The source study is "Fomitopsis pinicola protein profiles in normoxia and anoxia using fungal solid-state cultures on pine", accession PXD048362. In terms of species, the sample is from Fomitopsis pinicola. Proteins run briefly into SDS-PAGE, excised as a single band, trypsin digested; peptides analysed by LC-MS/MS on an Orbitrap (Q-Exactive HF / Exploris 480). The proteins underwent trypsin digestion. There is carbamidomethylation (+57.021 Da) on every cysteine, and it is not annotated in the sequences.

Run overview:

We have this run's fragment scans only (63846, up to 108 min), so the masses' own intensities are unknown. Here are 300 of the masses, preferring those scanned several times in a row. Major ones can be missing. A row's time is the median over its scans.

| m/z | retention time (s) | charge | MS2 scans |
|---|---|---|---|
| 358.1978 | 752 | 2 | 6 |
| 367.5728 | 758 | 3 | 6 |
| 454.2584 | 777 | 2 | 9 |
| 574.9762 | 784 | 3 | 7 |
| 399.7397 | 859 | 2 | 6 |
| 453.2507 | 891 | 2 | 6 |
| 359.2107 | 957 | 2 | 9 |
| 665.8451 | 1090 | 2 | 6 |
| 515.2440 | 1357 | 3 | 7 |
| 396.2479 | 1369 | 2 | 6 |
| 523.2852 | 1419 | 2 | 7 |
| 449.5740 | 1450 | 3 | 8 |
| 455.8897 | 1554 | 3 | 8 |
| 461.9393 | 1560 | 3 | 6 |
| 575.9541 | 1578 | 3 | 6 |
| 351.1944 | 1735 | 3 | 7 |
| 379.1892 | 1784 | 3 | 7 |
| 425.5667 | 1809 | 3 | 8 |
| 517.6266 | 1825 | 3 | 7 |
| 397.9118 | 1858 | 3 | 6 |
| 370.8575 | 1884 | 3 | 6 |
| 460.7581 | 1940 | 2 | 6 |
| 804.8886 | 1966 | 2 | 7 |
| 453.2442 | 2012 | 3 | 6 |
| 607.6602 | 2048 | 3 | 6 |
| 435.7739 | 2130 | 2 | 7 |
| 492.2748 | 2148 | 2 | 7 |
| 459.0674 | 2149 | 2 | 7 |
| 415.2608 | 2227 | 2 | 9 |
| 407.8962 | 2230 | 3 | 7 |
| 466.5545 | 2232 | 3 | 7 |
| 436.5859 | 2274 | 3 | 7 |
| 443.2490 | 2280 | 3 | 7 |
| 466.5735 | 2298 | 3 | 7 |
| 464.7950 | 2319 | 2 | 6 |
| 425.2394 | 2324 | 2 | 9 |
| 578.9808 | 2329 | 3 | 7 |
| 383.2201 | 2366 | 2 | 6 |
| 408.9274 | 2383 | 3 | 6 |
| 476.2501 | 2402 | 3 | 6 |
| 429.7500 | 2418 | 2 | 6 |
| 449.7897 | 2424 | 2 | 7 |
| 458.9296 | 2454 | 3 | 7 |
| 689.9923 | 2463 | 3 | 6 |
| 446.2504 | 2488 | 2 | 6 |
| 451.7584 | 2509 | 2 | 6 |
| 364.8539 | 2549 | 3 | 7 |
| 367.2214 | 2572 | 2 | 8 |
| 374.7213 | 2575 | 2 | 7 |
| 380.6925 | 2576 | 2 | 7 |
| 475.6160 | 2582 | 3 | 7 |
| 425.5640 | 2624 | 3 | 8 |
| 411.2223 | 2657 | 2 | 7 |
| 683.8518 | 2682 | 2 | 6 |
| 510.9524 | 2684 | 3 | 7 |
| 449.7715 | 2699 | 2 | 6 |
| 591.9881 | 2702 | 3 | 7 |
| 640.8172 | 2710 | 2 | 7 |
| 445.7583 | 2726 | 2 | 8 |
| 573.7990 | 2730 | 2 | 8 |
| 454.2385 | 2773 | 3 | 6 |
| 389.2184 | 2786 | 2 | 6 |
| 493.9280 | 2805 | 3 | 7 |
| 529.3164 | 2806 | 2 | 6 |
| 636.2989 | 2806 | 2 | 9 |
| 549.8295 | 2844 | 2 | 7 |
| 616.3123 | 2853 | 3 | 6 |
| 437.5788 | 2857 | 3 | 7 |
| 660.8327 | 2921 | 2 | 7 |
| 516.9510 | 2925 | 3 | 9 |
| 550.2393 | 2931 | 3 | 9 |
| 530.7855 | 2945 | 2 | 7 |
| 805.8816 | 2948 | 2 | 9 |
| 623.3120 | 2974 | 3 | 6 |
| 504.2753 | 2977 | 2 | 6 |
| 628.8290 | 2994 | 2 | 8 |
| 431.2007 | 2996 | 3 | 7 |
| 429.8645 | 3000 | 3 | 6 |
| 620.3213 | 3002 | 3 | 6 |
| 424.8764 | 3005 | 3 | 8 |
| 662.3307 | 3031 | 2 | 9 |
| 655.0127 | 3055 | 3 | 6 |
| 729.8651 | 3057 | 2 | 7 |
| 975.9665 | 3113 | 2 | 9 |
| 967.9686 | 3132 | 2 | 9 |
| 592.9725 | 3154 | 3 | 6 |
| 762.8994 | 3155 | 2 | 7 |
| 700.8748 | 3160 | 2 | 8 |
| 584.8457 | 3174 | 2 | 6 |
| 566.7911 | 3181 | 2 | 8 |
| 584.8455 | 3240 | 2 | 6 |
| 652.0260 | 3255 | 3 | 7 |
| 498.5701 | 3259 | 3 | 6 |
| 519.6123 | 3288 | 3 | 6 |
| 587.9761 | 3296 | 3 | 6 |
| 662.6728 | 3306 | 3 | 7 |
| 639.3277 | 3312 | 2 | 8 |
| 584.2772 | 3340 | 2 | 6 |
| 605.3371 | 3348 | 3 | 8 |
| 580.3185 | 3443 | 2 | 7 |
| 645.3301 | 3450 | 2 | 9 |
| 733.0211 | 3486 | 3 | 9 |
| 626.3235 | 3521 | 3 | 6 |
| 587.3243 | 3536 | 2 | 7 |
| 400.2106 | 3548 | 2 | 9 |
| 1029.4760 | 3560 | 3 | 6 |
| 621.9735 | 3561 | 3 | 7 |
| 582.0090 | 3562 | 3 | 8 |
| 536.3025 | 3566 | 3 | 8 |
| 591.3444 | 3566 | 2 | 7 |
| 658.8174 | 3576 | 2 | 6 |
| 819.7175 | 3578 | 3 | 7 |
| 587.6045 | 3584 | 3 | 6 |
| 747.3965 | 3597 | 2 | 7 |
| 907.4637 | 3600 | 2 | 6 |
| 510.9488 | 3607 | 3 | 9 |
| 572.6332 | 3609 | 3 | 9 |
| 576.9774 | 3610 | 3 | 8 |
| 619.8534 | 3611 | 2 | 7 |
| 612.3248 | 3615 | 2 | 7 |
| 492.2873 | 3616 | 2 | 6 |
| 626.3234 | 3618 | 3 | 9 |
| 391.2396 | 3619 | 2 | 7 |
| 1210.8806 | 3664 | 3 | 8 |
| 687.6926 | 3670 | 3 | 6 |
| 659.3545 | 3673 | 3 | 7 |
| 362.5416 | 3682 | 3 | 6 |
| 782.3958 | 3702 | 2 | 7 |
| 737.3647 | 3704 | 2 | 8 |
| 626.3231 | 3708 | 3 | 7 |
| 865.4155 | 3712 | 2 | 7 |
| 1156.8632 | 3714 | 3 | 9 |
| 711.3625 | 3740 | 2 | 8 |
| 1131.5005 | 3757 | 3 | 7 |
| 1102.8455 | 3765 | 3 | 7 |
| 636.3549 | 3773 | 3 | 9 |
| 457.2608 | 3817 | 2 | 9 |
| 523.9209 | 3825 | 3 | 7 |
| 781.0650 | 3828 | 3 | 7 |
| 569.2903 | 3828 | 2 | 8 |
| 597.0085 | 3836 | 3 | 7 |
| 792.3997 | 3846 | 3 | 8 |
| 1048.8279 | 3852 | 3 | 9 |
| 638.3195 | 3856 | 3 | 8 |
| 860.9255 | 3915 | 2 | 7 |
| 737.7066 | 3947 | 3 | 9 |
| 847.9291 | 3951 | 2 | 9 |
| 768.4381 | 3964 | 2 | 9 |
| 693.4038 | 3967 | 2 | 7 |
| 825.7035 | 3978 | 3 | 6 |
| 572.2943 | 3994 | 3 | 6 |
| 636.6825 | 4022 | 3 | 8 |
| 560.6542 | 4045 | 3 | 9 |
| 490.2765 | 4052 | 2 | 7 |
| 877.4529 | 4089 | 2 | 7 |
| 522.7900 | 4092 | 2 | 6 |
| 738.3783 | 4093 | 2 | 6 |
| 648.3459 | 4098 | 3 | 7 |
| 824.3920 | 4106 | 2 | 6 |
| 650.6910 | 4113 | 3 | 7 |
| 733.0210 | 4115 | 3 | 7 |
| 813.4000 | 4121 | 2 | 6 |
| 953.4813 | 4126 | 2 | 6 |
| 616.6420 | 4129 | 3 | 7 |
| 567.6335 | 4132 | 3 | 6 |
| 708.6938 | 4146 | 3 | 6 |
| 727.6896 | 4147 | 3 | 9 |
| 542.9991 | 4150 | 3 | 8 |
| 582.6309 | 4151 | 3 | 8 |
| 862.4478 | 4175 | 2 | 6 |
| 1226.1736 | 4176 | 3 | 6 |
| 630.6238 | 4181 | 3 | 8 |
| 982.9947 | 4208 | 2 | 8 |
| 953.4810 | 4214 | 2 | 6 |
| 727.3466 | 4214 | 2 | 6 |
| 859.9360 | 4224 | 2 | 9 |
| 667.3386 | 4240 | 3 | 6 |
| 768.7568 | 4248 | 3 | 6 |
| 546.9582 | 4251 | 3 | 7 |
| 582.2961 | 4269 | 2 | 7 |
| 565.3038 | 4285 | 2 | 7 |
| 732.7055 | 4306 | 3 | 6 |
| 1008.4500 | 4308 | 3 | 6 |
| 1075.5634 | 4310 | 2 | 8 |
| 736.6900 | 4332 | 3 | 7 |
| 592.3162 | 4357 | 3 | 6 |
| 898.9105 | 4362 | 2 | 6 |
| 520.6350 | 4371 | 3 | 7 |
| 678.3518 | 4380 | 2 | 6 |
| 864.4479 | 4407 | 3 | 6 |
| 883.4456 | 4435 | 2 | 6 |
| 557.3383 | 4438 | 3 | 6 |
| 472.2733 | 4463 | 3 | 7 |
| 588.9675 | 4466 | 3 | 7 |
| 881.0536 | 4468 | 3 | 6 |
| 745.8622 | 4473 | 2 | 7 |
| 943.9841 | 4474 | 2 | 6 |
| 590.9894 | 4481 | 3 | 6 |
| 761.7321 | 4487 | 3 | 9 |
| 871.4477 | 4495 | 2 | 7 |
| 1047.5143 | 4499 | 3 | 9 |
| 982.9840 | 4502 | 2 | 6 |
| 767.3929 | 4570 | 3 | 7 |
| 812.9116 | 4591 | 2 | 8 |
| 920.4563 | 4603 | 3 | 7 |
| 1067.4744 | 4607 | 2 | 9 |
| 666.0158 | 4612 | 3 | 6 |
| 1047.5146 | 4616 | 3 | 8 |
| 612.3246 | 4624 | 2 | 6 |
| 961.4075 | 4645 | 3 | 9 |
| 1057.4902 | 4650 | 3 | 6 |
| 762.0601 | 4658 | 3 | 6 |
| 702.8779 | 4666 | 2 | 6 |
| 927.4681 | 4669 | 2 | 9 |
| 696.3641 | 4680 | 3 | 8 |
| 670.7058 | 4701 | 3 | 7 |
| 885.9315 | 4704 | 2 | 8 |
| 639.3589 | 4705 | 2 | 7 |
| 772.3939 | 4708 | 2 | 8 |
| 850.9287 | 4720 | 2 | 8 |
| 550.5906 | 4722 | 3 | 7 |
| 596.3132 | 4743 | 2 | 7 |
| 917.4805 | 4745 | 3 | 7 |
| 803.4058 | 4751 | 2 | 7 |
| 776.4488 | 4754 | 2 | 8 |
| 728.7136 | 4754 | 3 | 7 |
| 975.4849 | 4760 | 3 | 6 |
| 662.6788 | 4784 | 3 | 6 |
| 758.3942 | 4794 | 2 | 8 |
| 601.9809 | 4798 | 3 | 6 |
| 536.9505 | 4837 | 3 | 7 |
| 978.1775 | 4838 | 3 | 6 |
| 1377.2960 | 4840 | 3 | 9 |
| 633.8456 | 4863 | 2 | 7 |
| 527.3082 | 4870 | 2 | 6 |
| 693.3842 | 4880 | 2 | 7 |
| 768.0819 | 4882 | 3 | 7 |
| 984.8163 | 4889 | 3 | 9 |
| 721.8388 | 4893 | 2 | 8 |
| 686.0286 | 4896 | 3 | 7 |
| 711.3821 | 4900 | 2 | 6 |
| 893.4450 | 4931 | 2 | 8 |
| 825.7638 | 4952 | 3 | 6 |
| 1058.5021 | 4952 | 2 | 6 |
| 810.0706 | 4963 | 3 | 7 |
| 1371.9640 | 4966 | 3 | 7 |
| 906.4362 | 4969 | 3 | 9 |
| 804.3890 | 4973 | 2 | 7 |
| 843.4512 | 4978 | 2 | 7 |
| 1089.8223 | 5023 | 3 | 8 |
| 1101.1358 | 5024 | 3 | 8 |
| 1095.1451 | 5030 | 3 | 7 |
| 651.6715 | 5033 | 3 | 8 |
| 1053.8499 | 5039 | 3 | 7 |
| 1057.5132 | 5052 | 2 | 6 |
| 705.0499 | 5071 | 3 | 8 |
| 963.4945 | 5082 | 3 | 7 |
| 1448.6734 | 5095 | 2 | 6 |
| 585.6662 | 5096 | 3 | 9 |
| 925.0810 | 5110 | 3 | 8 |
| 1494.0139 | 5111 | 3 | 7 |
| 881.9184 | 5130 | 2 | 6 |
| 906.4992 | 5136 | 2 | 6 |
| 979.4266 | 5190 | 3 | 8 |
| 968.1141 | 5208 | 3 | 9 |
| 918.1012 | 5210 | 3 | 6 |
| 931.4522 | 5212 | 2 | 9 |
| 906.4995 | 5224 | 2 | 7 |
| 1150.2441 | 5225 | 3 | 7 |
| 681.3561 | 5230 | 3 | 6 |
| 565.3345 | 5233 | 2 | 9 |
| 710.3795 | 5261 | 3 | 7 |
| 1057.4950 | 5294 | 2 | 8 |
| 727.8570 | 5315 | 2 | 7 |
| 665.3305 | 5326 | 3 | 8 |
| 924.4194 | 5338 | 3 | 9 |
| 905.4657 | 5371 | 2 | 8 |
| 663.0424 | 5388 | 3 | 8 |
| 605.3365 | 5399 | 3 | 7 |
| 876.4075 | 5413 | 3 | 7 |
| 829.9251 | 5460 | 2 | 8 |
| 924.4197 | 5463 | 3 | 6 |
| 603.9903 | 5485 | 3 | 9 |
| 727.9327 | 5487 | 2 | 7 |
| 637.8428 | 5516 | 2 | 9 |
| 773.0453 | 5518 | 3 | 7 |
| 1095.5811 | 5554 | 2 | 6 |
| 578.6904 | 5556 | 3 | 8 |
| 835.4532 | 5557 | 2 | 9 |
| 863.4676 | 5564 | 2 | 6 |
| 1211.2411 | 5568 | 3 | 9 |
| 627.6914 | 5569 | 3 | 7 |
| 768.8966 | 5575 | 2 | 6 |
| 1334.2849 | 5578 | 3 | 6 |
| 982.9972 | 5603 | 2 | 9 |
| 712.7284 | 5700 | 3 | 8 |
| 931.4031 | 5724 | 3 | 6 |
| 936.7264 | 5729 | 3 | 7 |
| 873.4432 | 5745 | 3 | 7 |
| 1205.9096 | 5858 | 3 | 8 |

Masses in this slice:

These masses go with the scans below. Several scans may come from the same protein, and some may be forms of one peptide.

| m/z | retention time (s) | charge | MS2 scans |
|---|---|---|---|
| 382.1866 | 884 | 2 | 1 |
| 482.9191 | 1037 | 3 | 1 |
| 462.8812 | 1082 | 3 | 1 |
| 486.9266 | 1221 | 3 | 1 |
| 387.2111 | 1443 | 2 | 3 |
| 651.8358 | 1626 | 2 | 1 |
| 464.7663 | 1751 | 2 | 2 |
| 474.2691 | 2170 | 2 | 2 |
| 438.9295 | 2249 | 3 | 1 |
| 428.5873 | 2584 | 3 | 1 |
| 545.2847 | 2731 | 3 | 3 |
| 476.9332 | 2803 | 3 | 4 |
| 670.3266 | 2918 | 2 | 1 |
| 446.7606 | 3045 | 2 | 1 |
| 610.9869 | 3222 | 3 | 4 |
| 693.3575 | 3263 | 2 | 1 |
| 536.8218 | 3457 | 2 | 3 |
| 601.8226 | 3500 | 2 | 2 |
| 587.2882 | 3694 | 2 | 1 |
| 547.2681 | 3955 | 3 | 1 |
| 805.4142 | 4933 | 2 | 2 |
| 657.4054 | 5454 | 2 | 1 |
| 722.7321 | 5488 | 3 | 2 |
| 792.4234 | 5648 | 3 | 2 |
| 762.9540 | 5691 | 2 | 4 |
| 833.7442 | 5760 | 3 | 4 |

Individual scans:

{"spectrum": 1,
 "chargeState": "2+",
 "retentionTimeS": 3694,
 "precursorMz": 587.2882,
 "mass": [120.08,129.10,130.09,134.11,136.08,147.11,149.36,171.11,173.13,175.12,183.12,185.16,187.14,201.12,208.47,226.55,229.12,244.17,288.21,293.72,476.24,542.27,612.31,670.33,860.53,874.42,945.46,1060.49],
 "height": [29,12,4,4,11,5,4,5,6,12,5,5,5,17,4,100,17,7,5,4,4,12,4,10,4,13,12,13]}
Fragment annotation:
ion	m/z
y1 +R	175.12
y4 +GFY	542.27
y5 +Q	670.33
y7 +GF	874.42
y8 +A	945.46
y9 +D	1060.49
b2 +LD	229.12
a2	201.12
imm(F)	120.08
imm(Y)	136.08
Sequence: LDAGFQGFYR
Confidence: 99%
Protein: Uncharacterized protein (FOMPIDRAFT_1022985, S8EC81, Fomitopsis schrenkii)

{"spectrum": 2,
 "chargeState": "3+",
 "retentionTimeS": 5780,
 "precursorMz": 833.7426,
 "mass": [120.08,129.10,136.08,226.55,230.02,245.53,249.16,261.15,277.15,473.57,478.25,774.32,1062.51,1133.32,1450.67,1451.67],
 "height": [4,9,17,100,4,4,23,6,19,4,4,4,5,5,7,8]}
Fragment annotation:
ion	m/z
y2 +NK	261.15
y12	1450.67
b2 +YL	277.15
b18++	1062.51
y1-H2O	129.10
a2	249.16
imm(Y)	136.08
y12 isotope	1451.67
Sequence: YLVSQGCIKPLCDLLTMMDNK
Confidence: 60%
Other contenders: something unlisted 40%
Protein: Importin subunit alpha (FOMPIDRAFT_1028341, S8G0Z6, Fomitopsis schrenkii), if the peptide is right

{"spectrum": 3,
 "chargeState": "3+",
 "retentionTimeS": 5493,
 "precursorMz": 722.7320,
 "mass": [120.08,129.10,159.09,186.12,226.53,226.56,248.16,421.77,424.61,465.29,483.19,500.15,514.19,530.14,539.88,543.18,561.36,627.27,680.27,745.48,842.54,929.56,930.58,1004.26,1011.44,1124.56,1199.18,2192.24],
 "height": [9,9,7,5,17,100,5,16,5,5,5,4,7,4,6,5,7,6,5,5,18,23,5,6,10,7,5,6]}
Fragment annotation:
ion	m/z
y2 +TK	248.16
y5 +TVL	561.36
y7 +AL	745.48
y8 +P	842.54
y8++	421.77
y9 +S	929.56
y9++	465.29
b2 +GK	186.12
b9	1011.44
b10 +L	1124.56
y1-H2O	129.10
int PDWD	514.19
imm(W)	159.09
Sequence: GKSPQPDWDLISPALTVLTK
Confidence: 90%
Protein: Importin subunit alpha (FOMPIDRAFT_1028341, S8G0Z6, Fomitopsis schrenkii)

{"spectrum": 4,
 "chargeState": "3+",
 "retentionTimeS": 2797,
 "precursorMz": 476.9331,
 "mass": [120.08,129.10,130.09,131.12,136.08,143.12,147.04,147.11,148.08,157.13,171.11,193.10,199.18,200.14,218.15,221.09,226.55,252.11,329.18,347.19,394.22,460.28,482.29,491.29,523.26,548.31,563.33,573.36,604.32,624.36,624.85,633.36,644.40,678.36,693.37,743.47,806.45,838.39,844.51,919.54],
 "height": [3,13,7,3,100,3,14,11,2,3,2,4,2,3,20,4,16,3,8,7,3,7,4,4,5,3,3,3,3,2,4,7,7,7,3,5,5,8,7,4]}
Fragment annotation:
ion	m/z
y1 +K	147.11
y2 +A	218.15
y3 +E	347.19
y4 +I	460.28
y5 +L	573.36
y6 +A	644.40
y7 +V	743.47
y8 +T	844.51
y9++ +H	491.29
y10++ +N	548.31
y12++ +GL	633.36
b2 +YG	221.09
y1-H2O	129.10
y1-NH3	130.09
y2-H2O	200.14
y3-H2O	329.18
y9-H2O++	482.29
y12-H2O++	624.36
y12-NH3++	624.85
a2	193.10
int GL-CO	143.12
int GL	171.11
int NH	252.11
imm(Y)	136.08
Sequence: YGLNHTVALIEAK
Confidence: 99%
Protein: 60S ribosomal protein L8 (FOMPIDRAFT_1127094, S8DYJ1, Fomitopsis schrenkii)

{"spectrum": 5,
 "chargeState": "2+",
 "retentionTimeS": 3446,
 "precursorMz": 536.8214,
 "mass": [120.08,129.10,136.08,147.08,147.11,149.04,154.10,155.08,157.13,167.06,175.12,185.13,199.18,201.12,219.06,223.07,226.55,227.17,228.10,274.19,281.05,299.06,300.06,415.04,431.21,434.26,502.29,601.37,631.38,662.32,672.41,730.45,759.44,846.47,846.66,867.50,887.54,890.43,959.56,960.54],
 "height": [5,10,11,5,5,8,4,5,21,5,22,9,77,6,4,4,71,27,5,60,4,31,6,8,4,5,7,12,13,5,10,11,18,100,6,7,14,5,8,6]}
Fragment annotation:
ion	m/z
y1 +R	175.12
y2 +V	274.19
y4 +LD	502.29
y5 +V	601.37
y6 +A	672.41
y7 +S	759.44
y8 +S	846.47
y9 +L	959.56
b2 +LL	227.17
a2	199.18
int LS	201.12
Sequence: LLSSAVLDVR
Confidence: 99%
Protein: Importin subunit alpha (FOMPIDRAFT_1028341, S8G0Z6, Fomitopsis schrenkii)

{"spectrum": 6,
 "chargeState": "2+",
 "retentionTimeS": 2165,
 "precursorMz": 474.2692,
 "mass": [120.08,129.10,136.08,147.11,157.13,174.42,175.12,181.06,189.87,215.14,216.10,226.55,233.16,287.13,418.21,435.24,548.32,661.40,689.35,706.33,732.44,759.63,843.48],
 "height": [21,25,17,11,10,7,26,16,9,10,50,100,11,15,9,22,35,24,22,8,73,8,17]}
Fragment annotation:
ion	m/z
y1 +R	175.12
y3 +PY	435.24
y4 +L	548.32
y5 +I	661.40
y6 +A	732.44
b2 +SQ	216.10
b3 +A	287.13
y3-NH3	418.21
y7-NH3	843.48
imm(Y)	136.08
Sequence: SQAILPYR
Confidence: 99%
Protein: Uncharacterized protein (FOMPIDRAFT_1022985, S8EC81, Fomitopsis schrenkii)

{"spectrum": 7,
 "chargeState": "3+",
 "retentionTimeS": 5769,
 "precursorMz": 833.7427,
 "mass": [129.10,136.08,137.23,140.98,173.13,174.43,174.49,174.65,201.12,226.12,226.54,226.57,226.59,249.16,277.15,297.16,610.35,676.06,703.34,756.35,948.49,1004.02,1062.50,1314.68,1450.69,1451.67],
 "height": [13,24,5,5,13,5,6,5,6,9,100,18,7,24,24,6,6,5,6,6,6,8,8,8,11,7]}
Fragment annotation:
ion	m/z
y12	1450.69
b2 +YL	277.15
b18++	1062.50
y1-H2O	129.10
a2	249.16
imm(Y)	136.08
Sequence: YLVSQGCIKPLCDLLTMMDNK
Confidence: 60%
Other contenders: something unlisted 40%
Protein: Importin subunit alpha (FOMPIDRAFT_1028341, S8G0Z6, Fomitopsis schrenkii), if the peptide is right

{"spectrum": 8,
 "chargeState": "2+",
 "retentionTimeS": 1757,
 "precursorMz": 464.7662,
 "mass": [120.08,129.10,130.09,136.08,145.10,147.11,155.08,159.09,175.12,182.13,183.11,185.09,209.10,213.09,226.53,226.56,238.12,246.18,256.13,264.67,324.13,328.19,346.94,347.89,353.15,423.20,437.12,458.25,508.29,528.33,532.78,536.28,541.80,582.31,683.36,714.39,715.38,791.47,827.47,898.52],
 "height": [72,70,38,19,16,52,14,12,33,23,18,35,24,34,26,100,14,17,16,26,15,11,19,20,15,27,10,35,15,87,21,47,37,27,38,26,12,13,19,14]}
Fragment annotation:
ion	m/z
y1 +K	147.11
y2 +V	246.18
y7	791.47
b2 +HA	209.10
b3 +D	324.13
b4 +V	423.20
b5 +L	536.28
b6 +F	683.36
y1-H2O	129.10
y1-NH3	130.09
int DVL	328.19
imm(F)	120.08
Sequence: HADVLFVK
Confidence: 99%
Protein: Uncharacterized protein (FOMPIDRAFT_1022985, S8EC81, Fomitopsis schrenkii)

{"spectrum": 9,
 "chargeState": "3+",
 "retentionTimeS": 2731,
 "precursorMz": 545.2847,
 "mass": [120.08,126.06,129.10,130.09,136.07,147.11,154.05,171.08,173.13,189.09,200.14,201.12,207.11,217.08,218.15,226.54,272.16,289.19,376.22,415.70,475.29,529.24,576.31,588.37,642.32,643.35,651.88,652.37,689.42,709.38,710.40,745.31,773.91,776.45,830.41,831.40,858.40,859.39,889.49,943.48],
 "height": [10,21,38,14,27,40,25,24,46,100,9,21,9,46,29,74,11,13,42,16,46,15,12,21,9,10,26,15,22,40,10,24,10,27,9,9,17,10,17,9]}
Fragment annotation:
ion	m/z
y1 +K	147.11
y2 +A	218.15
y3 +A	289.19
y4 +S	376.22
y5 +V	475.29
y6 +L	588.37
y7 +T	689.42
y8 +S	776.45
y12++	651.88
y13++ +D	709.38
y14++ +E	773.91
b2 +SE	217.08
b6	745.31
b7 +L	858.40
y1-H2O	129.10
y1-NH3	130.09
y2-H2O	200.14
y2-NH3	201.12
y3-NH3	272.16
a2	189.09
int EDQR	529.24
Sequence: SEDQRELSTLVSAAK
Confidence: 99%
Protein: 60S ribosomal protein L8 (FOMPIDRAFT_1127094, S8DYJ1, Fomitopsis schrenkii)

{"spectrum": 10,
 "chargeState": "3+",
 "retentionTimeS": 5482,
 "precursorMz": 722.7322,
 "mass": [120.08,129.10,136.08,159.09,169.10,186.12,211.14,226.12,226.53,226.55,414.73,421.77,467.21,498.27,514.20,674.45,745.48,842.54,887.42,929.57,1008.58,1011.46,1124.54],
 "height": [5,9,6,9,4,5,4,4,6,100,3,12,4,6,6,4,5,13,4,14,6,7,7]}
Same precursor as scan 3 and at about the same time. Recurring here: scan 3's b2, b9, b10, y7, y8, y8++ and y9.
Fragment annotation:
ion	m/z
y6	674.45
y7 +A	745.48
y8 +P	842.54
y8++	421.77
y9 +S	929.57
b2 +GK	186.12
b5 +SPQ	498.27
b9	1011.46
b10 +L	1124.54
y1-H2O	129.10
b2-NH3	169.10
int PDWD	514.20
imm(W)	159.09
Sequence: GKSPQPDWDLISPALTVLTK
Confidence: 90%
Protein: Importin subunit alpha (FOMPIDRAFT_1028341, S8G0Z6, Fomitopsis schrenkii)

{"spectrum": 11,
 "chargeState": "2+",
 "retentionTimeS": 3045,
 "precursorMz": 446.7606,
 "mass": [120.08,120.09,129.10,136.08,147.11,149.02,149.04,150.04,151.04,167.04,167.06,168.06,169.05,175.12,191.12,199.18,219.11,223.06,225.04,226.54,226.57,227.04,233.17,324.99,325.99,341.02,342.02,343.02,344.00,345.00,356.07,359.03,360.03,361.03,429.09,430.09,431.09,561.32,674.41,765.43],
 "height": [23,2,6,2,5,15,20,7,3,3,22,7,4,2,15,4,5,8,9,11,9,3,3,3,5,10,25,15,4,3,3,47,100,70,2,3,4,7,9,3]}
Fragment annotation:
ion	m/z
y1 +K	147.11
y5	561.32
y6 +I	674.41
b2 +AF	219.11
y1-H2O	129.10
a2	191.12
imm(F)	120.08
Sequence: AFIIDSVK
Confidence: 90%
Protein: GH16 domain-containing protein (FOMPIDRAFT_57748, S8DVW6, Fomitopsis schrenkii)

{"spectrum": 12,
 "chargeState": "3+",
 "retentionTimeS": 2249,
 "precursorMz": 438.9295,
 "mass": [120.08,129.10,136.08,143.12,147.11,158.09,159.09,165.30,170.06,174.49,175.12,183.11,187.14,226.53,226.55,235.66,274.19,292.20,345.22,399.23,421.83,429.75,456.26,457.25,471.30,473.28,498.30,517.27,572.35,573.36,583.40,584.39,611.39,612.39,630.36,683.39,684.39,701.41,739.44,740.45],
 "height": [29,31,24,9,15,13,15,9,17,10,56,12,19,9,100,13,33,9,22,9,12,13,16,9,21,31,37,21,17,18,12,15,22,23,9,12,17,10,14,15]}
Fragment annotation:
ion	m/z
y1 +R	175.12
y2 +V	274.19
y4 +QD	517.27
y5 +L	630.36
b5	471.30
y1-NH3	158.09
Sequence: KTAAVLTLQDVR
Confidence: 90%
Protein: 60S ribosomal protein L8 (FOMPIDRAFT_1127094, S8DYJ1, Fomitopsis schrenkii)
Probably mixed in: IREVIQVQGIR (3+, m/z 437.60): y3 345.22, b3 399.23, y4 473.28, b4 498.30, y5 572.35, b5 611.39, b6 739.44

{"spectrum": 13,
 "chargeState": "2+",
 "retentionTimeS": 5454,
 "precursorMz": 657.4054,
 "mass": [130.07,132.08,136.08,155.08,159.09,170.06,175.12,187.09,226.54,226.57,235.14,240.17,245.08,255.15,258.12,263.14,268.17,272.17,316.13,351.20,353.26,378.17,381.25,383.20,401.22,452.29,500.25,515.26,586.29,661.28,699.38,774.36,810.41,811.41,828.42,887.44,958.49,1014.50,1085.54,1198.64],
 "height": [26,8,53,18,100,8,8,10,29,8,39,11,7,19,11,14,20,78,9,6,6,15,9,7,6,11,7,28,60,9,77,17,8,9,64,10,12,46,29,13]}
Fragment annotation: none
Sequence: unassigned
Part of the spectrum fits: YVDEPGILAWELANEPR (3+, m/z 658.00): y1 175.12, b2 263.14, y2 272.17, b3 378.17, y3 401.22, y4 515.26, y5 586.29, b6 661.28, y6 699.38, b7 774.36, y7 828.42, b9 958.49, y8 1014.50, y9 1085.54

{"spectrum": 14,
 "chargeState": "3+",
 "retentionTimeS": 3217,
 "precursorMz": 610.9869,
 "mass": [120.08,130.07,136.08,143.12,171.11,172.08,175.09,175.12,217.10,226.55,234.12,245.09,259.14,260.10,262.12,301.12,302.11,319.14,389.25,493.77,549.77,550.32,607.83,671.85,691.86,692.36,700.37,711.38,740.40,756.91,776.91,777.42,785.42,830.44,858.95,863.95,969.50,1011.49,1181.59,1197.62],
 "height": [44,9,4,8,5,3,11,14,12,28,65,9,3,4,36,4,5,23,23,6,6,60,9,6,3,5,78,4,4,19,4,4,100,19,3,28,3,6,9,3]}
Fragment annotation:
ion	m/z
y1 +R	175.12
y3 +LT	389.25
y7	830.44
y8++ +R	493.77
y9++ +I	550.32
y10++ +D	607.83
y11++ +Q	671.85
y12++ +G	700.37
y13++ +I	756.91
y14++ +G	785.42
y15++ +F	858.95
b2 +NF	262.12
b3 +G	319.14
y2-NH3	259.14
y8-NH3	969.50
y10-NH3	1197.62
y12-NH3++	691.86
y14-NH3++	776.91
b2-NH3	245.09
b3-NH3	302.11
a2	234.12
int GI-CO	143.12
int GI	171.11
imm(F)	120.08
y12-NH3++ isotope	692.36
y14-NH3++ isotope	777.42
Sequence: NFGIGQDIRPQTDLTR
Confidence: 99%
Protein: 60S ribosomal protein L8 (FOMPIDRAFT_1127094, S8DYJ1, Fomitopsis schrenkii)

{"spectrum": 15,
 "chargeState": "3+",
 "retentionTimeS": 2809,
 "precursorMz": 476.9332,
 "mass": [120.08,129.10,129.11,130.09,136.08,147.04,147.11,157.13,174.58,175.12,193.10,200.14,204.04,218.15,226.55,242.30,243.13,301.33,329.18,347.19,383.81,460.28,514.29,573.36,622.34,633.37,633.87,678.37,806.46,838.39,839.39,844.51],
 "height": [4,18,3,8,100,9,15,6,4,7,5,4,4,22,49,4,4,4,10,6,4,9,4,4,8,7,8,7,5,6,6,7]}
Same precursor as scan 4 and at about the same time. The peaks in common include scan 4's y1, y2, y3, y4, y5, y8 and y12++.
Fragment annotation:
ion	m/z
y1 +K	147.11
y2 +A	218.15
y3 +E	347.19
y4 +I	460.28
y5 +L	573.36
y8 +TVA	844.51
y12++	633.37
y1-H2O	129.10
y1-NH3	130.09
y2-H2O	200.14
y3-H2O	329.18
a2	193.10
int IE	243.13
imm(Y)	136.08
y12++ isotope	633.87
Sequence: YGLNHTVALIEAK
Confidence: 99%
Protein: 60S ribosomal protein L8 (FOMPIDRAFT_1127094, S8DYJ1, Fomitopsis schrenkii)

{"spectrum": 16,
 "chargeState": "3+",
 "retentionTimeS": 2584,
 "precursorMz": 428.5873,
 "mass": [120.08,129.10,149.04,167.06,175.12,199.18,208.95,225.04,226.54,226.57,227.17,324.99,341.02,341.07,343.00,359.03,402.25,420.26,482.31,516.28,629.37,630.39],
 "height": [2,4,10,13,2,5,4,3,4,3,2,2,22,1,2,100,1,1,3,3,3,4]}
Fragment annotation:
ion	m/z
y1 +R	175.12
y4 +PLP	482.31
imm(F)	120.08
Sequence: SPLASFAKPLPR
Confidence: 60%
Other contenders: something unlisted 40%
Protein: NAD-binding protein (FOMPIDRAFT_72868, S8F6Y0, Fomitopsis schrenkii), if the peptide is right

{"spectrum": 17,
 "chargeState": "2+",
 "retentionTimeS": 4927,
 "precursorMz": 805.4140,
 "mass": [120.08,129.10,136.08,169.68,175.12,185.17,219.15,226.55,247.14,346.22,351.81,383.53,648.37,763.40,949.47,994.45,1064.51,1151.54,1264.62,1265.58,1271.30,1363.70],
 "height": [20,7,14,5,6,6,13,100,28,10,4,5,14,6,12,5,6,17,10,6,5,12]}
Fragment annotation:
ion	m/z
y1 +R	175.12
y6	648.37
y7 +D	763.40
y8 +W	949.47
y9 +D	1064.51
y10 +S	1151.54
y11 +L	1264.62
y12 +V	1363.70
b2 +FV	247.14
b3 +V	346.22
a2	219.15
imm(F)	120.08
Sequence: FVVLSDWDGTITTR
Confidence: 99%
Protein: Uncharacterized protein (FOMPIDRAFT_1022985, S8EC81, Fomitopsis schrenkii)

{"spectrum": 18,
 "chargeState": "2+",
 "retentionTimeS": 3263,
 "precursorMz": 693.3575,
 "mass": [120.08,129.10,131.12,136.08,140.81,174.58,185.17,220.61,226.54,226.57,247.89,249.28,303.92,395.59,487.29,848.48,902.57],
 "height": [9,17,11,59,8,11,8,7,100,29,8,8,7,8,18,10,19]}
Fragment annotation: none
Sequence: none found

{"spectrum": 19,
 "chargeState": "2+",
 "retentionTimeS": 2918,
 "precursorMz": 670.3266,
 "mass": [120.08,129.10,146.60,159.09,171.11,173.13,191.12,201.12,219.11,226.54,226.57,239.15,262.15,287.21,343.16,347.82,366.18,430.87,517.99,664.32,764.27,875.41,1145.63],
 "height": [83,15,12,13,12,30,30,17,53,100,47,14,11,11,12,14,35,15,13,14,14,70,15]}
Fragment annotation:
ion	m/z
y6	664.32
y8 +PN	875.41
b2 +AF	219.11
b3 +F	366.18
y1-H2O	129.10
a2	191.12
imm(F)	120.08
Sequence: AFFVPNGSQNMK
Confidence: 90%
Protein: Piwi domain-containing protein (FOMPIDRAFT_1026829, S8EPA5, Fomitopsis schrenkii)

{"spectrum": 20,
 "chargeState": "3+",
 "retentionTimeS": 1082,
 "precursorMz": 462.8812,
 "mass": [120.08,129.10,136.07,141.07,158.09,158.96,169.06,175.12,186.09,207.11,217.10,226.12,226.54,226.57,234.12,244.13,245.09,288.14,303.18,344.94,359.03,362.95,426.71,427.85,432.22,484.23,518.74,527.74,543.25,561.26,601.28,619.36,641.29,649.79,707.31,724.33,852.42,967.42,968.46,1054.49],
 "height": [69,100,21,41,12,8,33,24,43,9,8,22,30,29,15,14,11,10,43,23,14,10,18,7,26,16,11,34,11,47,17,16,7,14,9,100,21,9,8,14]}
Fragment annotation:
ion	m/z
y1 +R	175.12
y2 +Q	303.18
y3 +E	432.22
y4 +E	561.26
y5 +Y	724.33
y6 +K	852.42
y6++	426.71
y7++ +D	484.23
y8 +S	1054.49
y8++	527.74
y9++ +F	601.28
b2 +AN	186.09
y4-H2O	543.25
y5-NH3	707.31
y8-H2O++	518.74
y10-NH3++	649.79
b2-NH3	169.06
a2	158.09
int DK	244.13
imm(F)	120.08
imm(Y)	136.07
Sequence: ANFSDKYEEQR
Confidence: 99%
Protein: 60S ribosomal protein L8 (FOMPIDRAFT_1127094, S8DYJ1, Fomitopsis schrenkii)

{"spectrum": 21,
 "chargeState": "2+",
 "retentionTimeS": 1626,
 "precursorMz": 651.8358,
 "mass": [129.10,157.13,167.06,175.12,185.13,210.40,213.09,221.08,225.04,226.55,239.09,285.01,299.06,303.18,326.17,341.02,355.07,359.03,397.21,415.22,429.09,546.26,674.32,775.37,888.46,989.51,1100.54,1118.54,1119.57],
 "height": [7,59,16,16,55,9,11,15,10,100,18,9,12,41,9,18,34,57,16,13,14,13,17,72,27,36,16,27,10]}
Fragment annotation:
ion	m/z
y1 +R	175.12
y2 +Q	303.18
y4 +QD	546.26
y5 +Q	674.32
y6 +T	775.37
y7 +L	888.46
y8 +T	989.51
y9 +E	1118.54
b2 +AL	185.13
b4 +ET	415.22
y9-H2O	1100.54
b4-H2O	397.21
a2	157.13
Sequence: ALETLTQQDQR
Confidence: 99%
Protein: Piwi domain-containing protein (FOMPIDRAFT_1026829, S8EPA5, Fomitopsis schrenkii)

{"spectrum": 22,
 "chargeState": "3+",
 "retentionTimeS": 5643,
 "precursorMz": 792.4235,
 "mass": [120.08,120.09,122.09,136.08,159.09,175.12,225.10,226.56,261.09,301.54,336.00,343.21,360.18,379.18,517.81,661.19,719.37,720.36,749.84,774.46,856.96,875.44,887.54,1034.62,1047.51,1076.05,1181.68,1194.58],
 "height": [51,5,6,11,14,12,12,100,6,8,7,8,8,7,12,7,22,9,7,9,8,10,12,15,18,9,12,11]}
Fragment annotation:
ion	m/z
y1 +R	175.12
y7	719.37
y7++	360.18
y9 +GV	875.44
y11 +GD	1047.51
y12 +F	1194.58
b7	774.46
b8 +I	887.54
b9 +F	1034.62
b9++	517.81
b10 +F	1181.68
imm(F)	120.08
Sequence: RLPNPPVIFFFGDGVSDISAAR
Confidence: 90%
Protein: Uncharacterized protein (FOMPIDRAFT_1022985, S8EC81, Fomitopsis schrenkii)

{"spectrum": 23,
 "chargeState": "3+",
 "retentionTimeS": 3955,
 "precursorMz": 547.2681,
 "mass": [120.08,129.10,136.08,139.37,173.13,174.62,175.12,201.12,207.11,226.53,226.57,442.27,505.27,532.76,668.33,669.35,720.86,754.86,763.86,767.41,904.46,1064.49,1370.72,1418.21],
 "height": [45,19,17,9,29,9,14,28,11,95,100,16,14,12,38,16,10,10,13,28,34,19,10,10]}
Fragment annotation:
ion	m/z
y1 +R	175.12
y5	505.27
y6 +Y	668.33
y7 +V	767.41
y8 +H	904.46
y9 +C	1064.49
y9++	532.76
y13++	763.86
b2 +LS	201.12
y13-H2O++	754.86
a2	173.13
imm(F)	120.08
imm(Y)	136.08
Sequence: LSFDLCHVYASATR
Confidence: 99%
Protein: Piwi domain-containing protein (FOMPIDRAFT_1026829, S8EPA5, Fomitopsis schrenkii)

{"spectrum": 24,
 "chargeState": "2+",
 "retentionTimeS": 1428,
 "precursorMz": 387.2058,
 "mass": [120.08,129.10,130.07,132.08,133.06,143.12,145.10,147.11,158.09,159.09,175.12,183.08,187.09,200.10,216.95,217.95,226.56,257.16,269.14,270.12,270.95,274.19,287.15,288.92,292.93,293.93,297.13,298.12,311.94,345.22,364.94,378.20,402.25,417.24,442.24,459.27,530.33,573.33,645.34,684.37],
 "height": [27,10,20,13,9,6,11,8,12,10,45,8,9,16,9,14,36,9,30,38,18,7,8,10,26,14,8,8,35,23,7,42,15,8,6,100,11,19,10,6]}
Fragment annotation:
ion	m/z
y1 +R	175.12
y3 +GI	345.22
y4 +G	402.25
y5 +G	459.27
y6 +W	645.34
y1-NH3	158.09
y5-NH3	442.24
b2-H2O	297.13
b2-NH3	298.12
a2	287.15
prec-H2O++	378.20
imm(W)	159.09
Sequence: QWGGGIR
Confidence: 99%
Protein: 60S ribosomal protein L8 (FOMPIDRAFT_1127094, S8DYJ1, Fomitopsis schrenkii)

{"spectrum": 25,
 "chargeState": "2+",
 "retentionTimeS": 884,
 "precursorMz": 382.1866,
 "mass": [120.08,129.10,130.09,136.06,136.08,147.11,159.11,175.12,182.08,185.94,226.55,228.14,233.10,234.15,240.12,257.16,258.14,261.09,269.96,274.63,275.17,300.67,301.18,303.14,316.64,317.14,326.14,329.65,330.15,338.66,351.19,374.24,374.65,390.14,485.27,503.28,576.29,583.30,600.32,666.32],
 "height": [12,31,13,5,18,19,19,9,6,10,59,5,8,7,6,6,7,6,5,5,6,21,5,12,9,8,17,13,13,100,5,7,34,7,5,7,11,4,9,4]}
Fragment annotation:
ion	m/z
y1 +K	147.11
y3 +AG	275.17
y4 +V	374.24
y5 +E	503.28
b2 +ME	261.09
b3 +E	390.14
y1-H2O	129.10
y1-NH3	130.09
y3-H2O	257.16
y3-NH3	258.14
y5-H2O	485.27
a2	233.10
Sequence: MEEVAGK
Confidence: 95%
Protein: P-loop containing nucleoside triphosphate hydrolase protein (FOMPIDRAFT_63579, S8DNC2, Fomitopsis schrenkii)

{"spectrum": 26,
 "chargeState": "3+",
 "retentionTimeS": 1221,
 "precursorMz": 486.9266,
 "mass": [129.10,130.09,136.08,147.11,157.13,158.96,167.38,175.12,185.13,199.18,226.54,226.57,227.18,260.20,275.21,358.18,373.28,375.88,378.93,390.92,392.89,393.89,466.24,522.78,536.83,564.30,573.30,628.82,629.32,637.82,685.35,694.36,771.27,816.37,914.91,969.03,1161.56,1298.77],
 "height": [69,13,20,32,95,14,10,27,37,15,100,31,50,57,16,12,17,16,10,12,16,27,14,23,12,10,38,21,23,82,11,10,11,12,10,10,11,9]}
Fragment annotation:
ion	m/z
y1 +R	175.12
y7++	466.24
y8++ +L	522.78
y9++ +T	573.30
y10++ +E	637.82
y11++ +L	694.36
b2 +AL	185.13
y9-H2O++	564.30
y10-H2O++	628.82
y10-NH3++	629.32
y11-H2O++	685.35
a2	157.13
Sequence: ALETLTQQDQRR
Confidence: 98%
Protein: Piwi domain-containing protein (FOMPIDRAFT_1026829, S8EPA5, Fomitopsis schrenkii)

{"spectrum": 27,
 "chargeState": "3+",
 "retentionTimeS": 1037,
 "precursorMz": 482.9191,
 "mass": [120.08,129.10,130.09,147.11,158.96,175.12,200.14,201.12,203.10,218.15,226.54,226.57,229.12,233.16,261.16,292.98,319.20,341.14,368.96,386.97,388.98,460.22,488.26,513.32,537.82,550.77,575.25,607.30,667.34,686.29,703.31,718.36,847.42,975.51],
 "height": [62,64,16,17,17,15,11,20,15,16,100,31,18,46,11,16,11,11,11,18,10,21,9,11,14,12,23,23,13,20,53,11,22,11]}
Fragment annotation:
ion	m/z
y1 +K	147.11
y2 +A	218.15
y3 +T	319.20
y9	847.42
y10 +K	975.51
y10++	488.26
y14++	667.34
b2 +LD	229.12
y1-H2O	129.10
y1-NH3	130.09
y2-H2O	200.14
a2	201.12
Sequence: LDATAKEAAEGATAK
Confidence: 99%
Protein: 60S ribosomal protein L8 (FOMPIDRAFT_1127094, S8DYJ1, Fomitopsis schrenkii)

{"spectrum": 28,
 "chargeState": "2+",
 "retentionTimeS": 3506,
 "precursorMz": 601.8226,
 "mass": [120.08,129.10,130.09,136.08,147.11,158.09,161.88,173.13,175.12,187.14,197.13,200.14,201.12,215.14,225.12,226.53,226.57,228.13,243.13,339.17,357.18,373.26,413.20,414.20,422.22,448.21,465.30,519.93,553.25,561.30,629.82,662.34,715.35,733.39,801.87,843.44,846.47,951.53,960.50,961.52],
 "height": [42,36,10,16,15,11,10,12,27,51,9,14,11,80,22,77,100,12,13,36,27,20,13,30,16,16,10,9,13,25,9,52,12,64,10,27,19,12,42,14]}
Fragment annotation:
ion	m/z
y1 +R	175.12
y4 +SGE	448.21
y5 +L	561.30
y6 +T	662.34
y7 +A	733.39
y8 +L	846.47
y9 +N	960.50
b2 +EL	243.13
b3 +N	357.18
y1-NH3	158.09
b2-H2O	225.12
b3-H2O	339.17
a2	215.14
int LS-CO	173.13
int LN-CO	200.14
int LS	201.12
int LN	228.13
Sequence: ELNLATLSGER
Confidence: 99%
Protein: Uncharacterized protein (FOMPIDRAFT_1022985, S8EC81, Fomitopsis schrenkii)

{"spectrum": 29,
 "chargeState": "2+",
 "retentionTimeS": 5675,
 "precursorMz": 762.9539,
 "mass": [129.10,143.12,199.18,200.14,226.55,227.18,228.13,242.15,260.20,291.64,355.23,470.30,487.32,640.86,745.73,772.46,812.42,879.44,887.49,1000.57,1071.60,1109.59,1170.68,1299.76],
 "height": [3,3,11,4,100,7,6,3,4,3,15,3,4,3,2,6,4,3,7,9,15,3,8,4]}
Fragment annotation:
ion	m/z
y2 +LK	260.20
y4 +NI	487.32
y7 +GLD	772.46
y8 +D	887.49
y9 +L	1000.57
y10 +A	1071.60
y11 +V	1170.68
b2 +II	227.18
b3 +Q	355.23
y1-H2O	129.10
y4-NH3	470.30
y12-H2O++	640.86
a2	199.18
Sequence: IIQVALDGLDNILK
Confidence: 99%
Protein: Importin subunit alpha (FOMPIDRAFT_1028341, S8G0Z6, Fomitopsis schrenkii)

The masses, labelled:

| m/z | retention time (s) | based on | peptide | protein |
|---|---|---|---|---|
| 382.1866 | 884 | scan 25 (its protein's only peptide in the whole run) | MEEVAGK | P-loop containing nucleoside triphosphate hydrolase protein (S8DNC2) (rests on one peptide) |
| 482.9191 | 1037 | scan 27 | LDATAKEAAEGATAK | 60S ribosomal protein L8 (S8DYJ1) |
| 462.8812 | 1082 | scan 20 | ANFSDKYEEQR | 60S ribosomal protein L8 (S8DYJ1) |
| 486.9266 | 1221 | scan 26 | ALETLTQQDQRR | Piwi domain-containing protein (S8EPA5) |
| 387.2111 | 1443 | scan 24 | QWGGGIR | 60S ribosomal protein L8 (S8DYJ1) |
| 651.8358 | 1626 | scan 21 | ALETLTQQDQR | Piwi domain-containing protein (S8EPA5) |
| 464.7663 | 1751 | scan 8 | HADVLFVK | Uncharacterized protein (S8EC81) |
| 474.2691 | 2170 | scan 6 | SQAILPYR | Uncharacterized protein (S8EC81) |
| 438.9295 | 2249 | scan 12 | KTAAVLTLQDVR | 60S ribosomal protein L8 (S8DYJ1) |
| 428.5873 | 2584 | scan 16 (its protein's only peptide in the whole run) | SPLASFAKPLPR (uncertain) | NAD-binding protein (S8F6Y0), if the peptide is right (rests on one peptide) |
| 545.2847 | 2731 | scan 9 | SEDQRELSTLVSAAK | 60S ribosomal protein L8 (S8DYJ1) |
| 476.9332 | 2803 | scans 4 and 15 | YGLNHTVALIEAK | 60S ribosomal protein L8 (S8DYJ1) |
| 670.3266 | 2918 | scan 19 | AFFVPNGSQNMK | Piwi domain-containing protein (S8EPA5) |
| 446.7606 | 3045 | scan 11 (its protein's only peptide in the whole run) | AFIIDSVK | GH16 domain-containing protein (S8DVW6) (rests on one peptide) |
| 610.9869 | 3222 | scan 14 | NFGIGQDIRPQTDLTR | 60S ribosomal protein L8 (S8DYJ1) |
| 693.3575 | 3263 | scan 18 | unknown | - |
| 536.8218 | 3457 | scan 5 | LLSSAVLDVR | Importin subunit alpha (S8G0Z6) |
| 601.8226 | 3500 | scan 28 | ELNLATLSGER | Uncharacterized protein (S8EC81) |
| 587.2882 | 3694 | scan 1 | LDAGFQGFYR | Uncharacterized protein (S8EC81) |
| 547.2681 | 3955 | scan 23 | LSFDLCHVYASATR | Piwi domain-containing protein (S8EPA5) |
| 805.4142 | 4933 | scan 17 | FVVLSDWDGTITTR | Uncharacterized protein (S8EC81) |
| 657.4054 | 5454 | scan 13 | unknown | - |
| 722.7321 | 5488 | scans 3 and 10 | GKSPQPDWDLISPALTVLTK | Importin subunit alpha (S8G0Z6) |
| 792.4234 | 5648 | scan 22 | RLPNPPVIFFFGDGVSDISAAR | Uncharacterized protein (S8EC81) |
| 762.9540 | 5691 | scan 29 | IIQVALDGLDNILK | Importin subunit alpha (S8G0Z6) |
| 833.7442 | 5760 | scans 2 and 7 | YLVSQGCIKPLCDLLTMMDNK (uncertain) | Importin subunit alpha (S8G0Z6), if the peptide is right |

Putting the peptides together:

- Scans 1, 6, 8, 17, 22 and 28: 6 peptides of Uncharacterized protein (FOMPIDRAFT_1022985, S8EC81, Fomitopsis schrenkii). These scans cover residues 22-35, 54-64, 97-106 and 173-210 of its 262 residues.
- Scans 3, 5, 10 and 29: 3 peptides of Importin subunit alpha (FOMPIDRAFT_1028341, S8G0Z6, Fomitopsis schrenkii). These scans cover residues 163-172, 228-247 and 427-440 of its 533 residues. Scans 2 and 7 may belong here too.
- Scans 4, 9, 12, 14, 15, 20, 24 and 27: 7 peptides of 60S ribosomal protein L8 (FOMPIDRAFT_1127094, S8DYJ1, Fomitopsis schrenkii). These scans cover residues 72-87, 148-162, 172-184, 231-268 and 270-276 of its 303 residues.
- Scans 19, 21, 23 and 26: 4 peptides of Piwi domain-containing protein (FOMPIDRAFT_1026829, S8EPA5, Fomitopsis schrenkii). These scans cover residues 26-37, 90-101 and 618-631 of its 704 residues.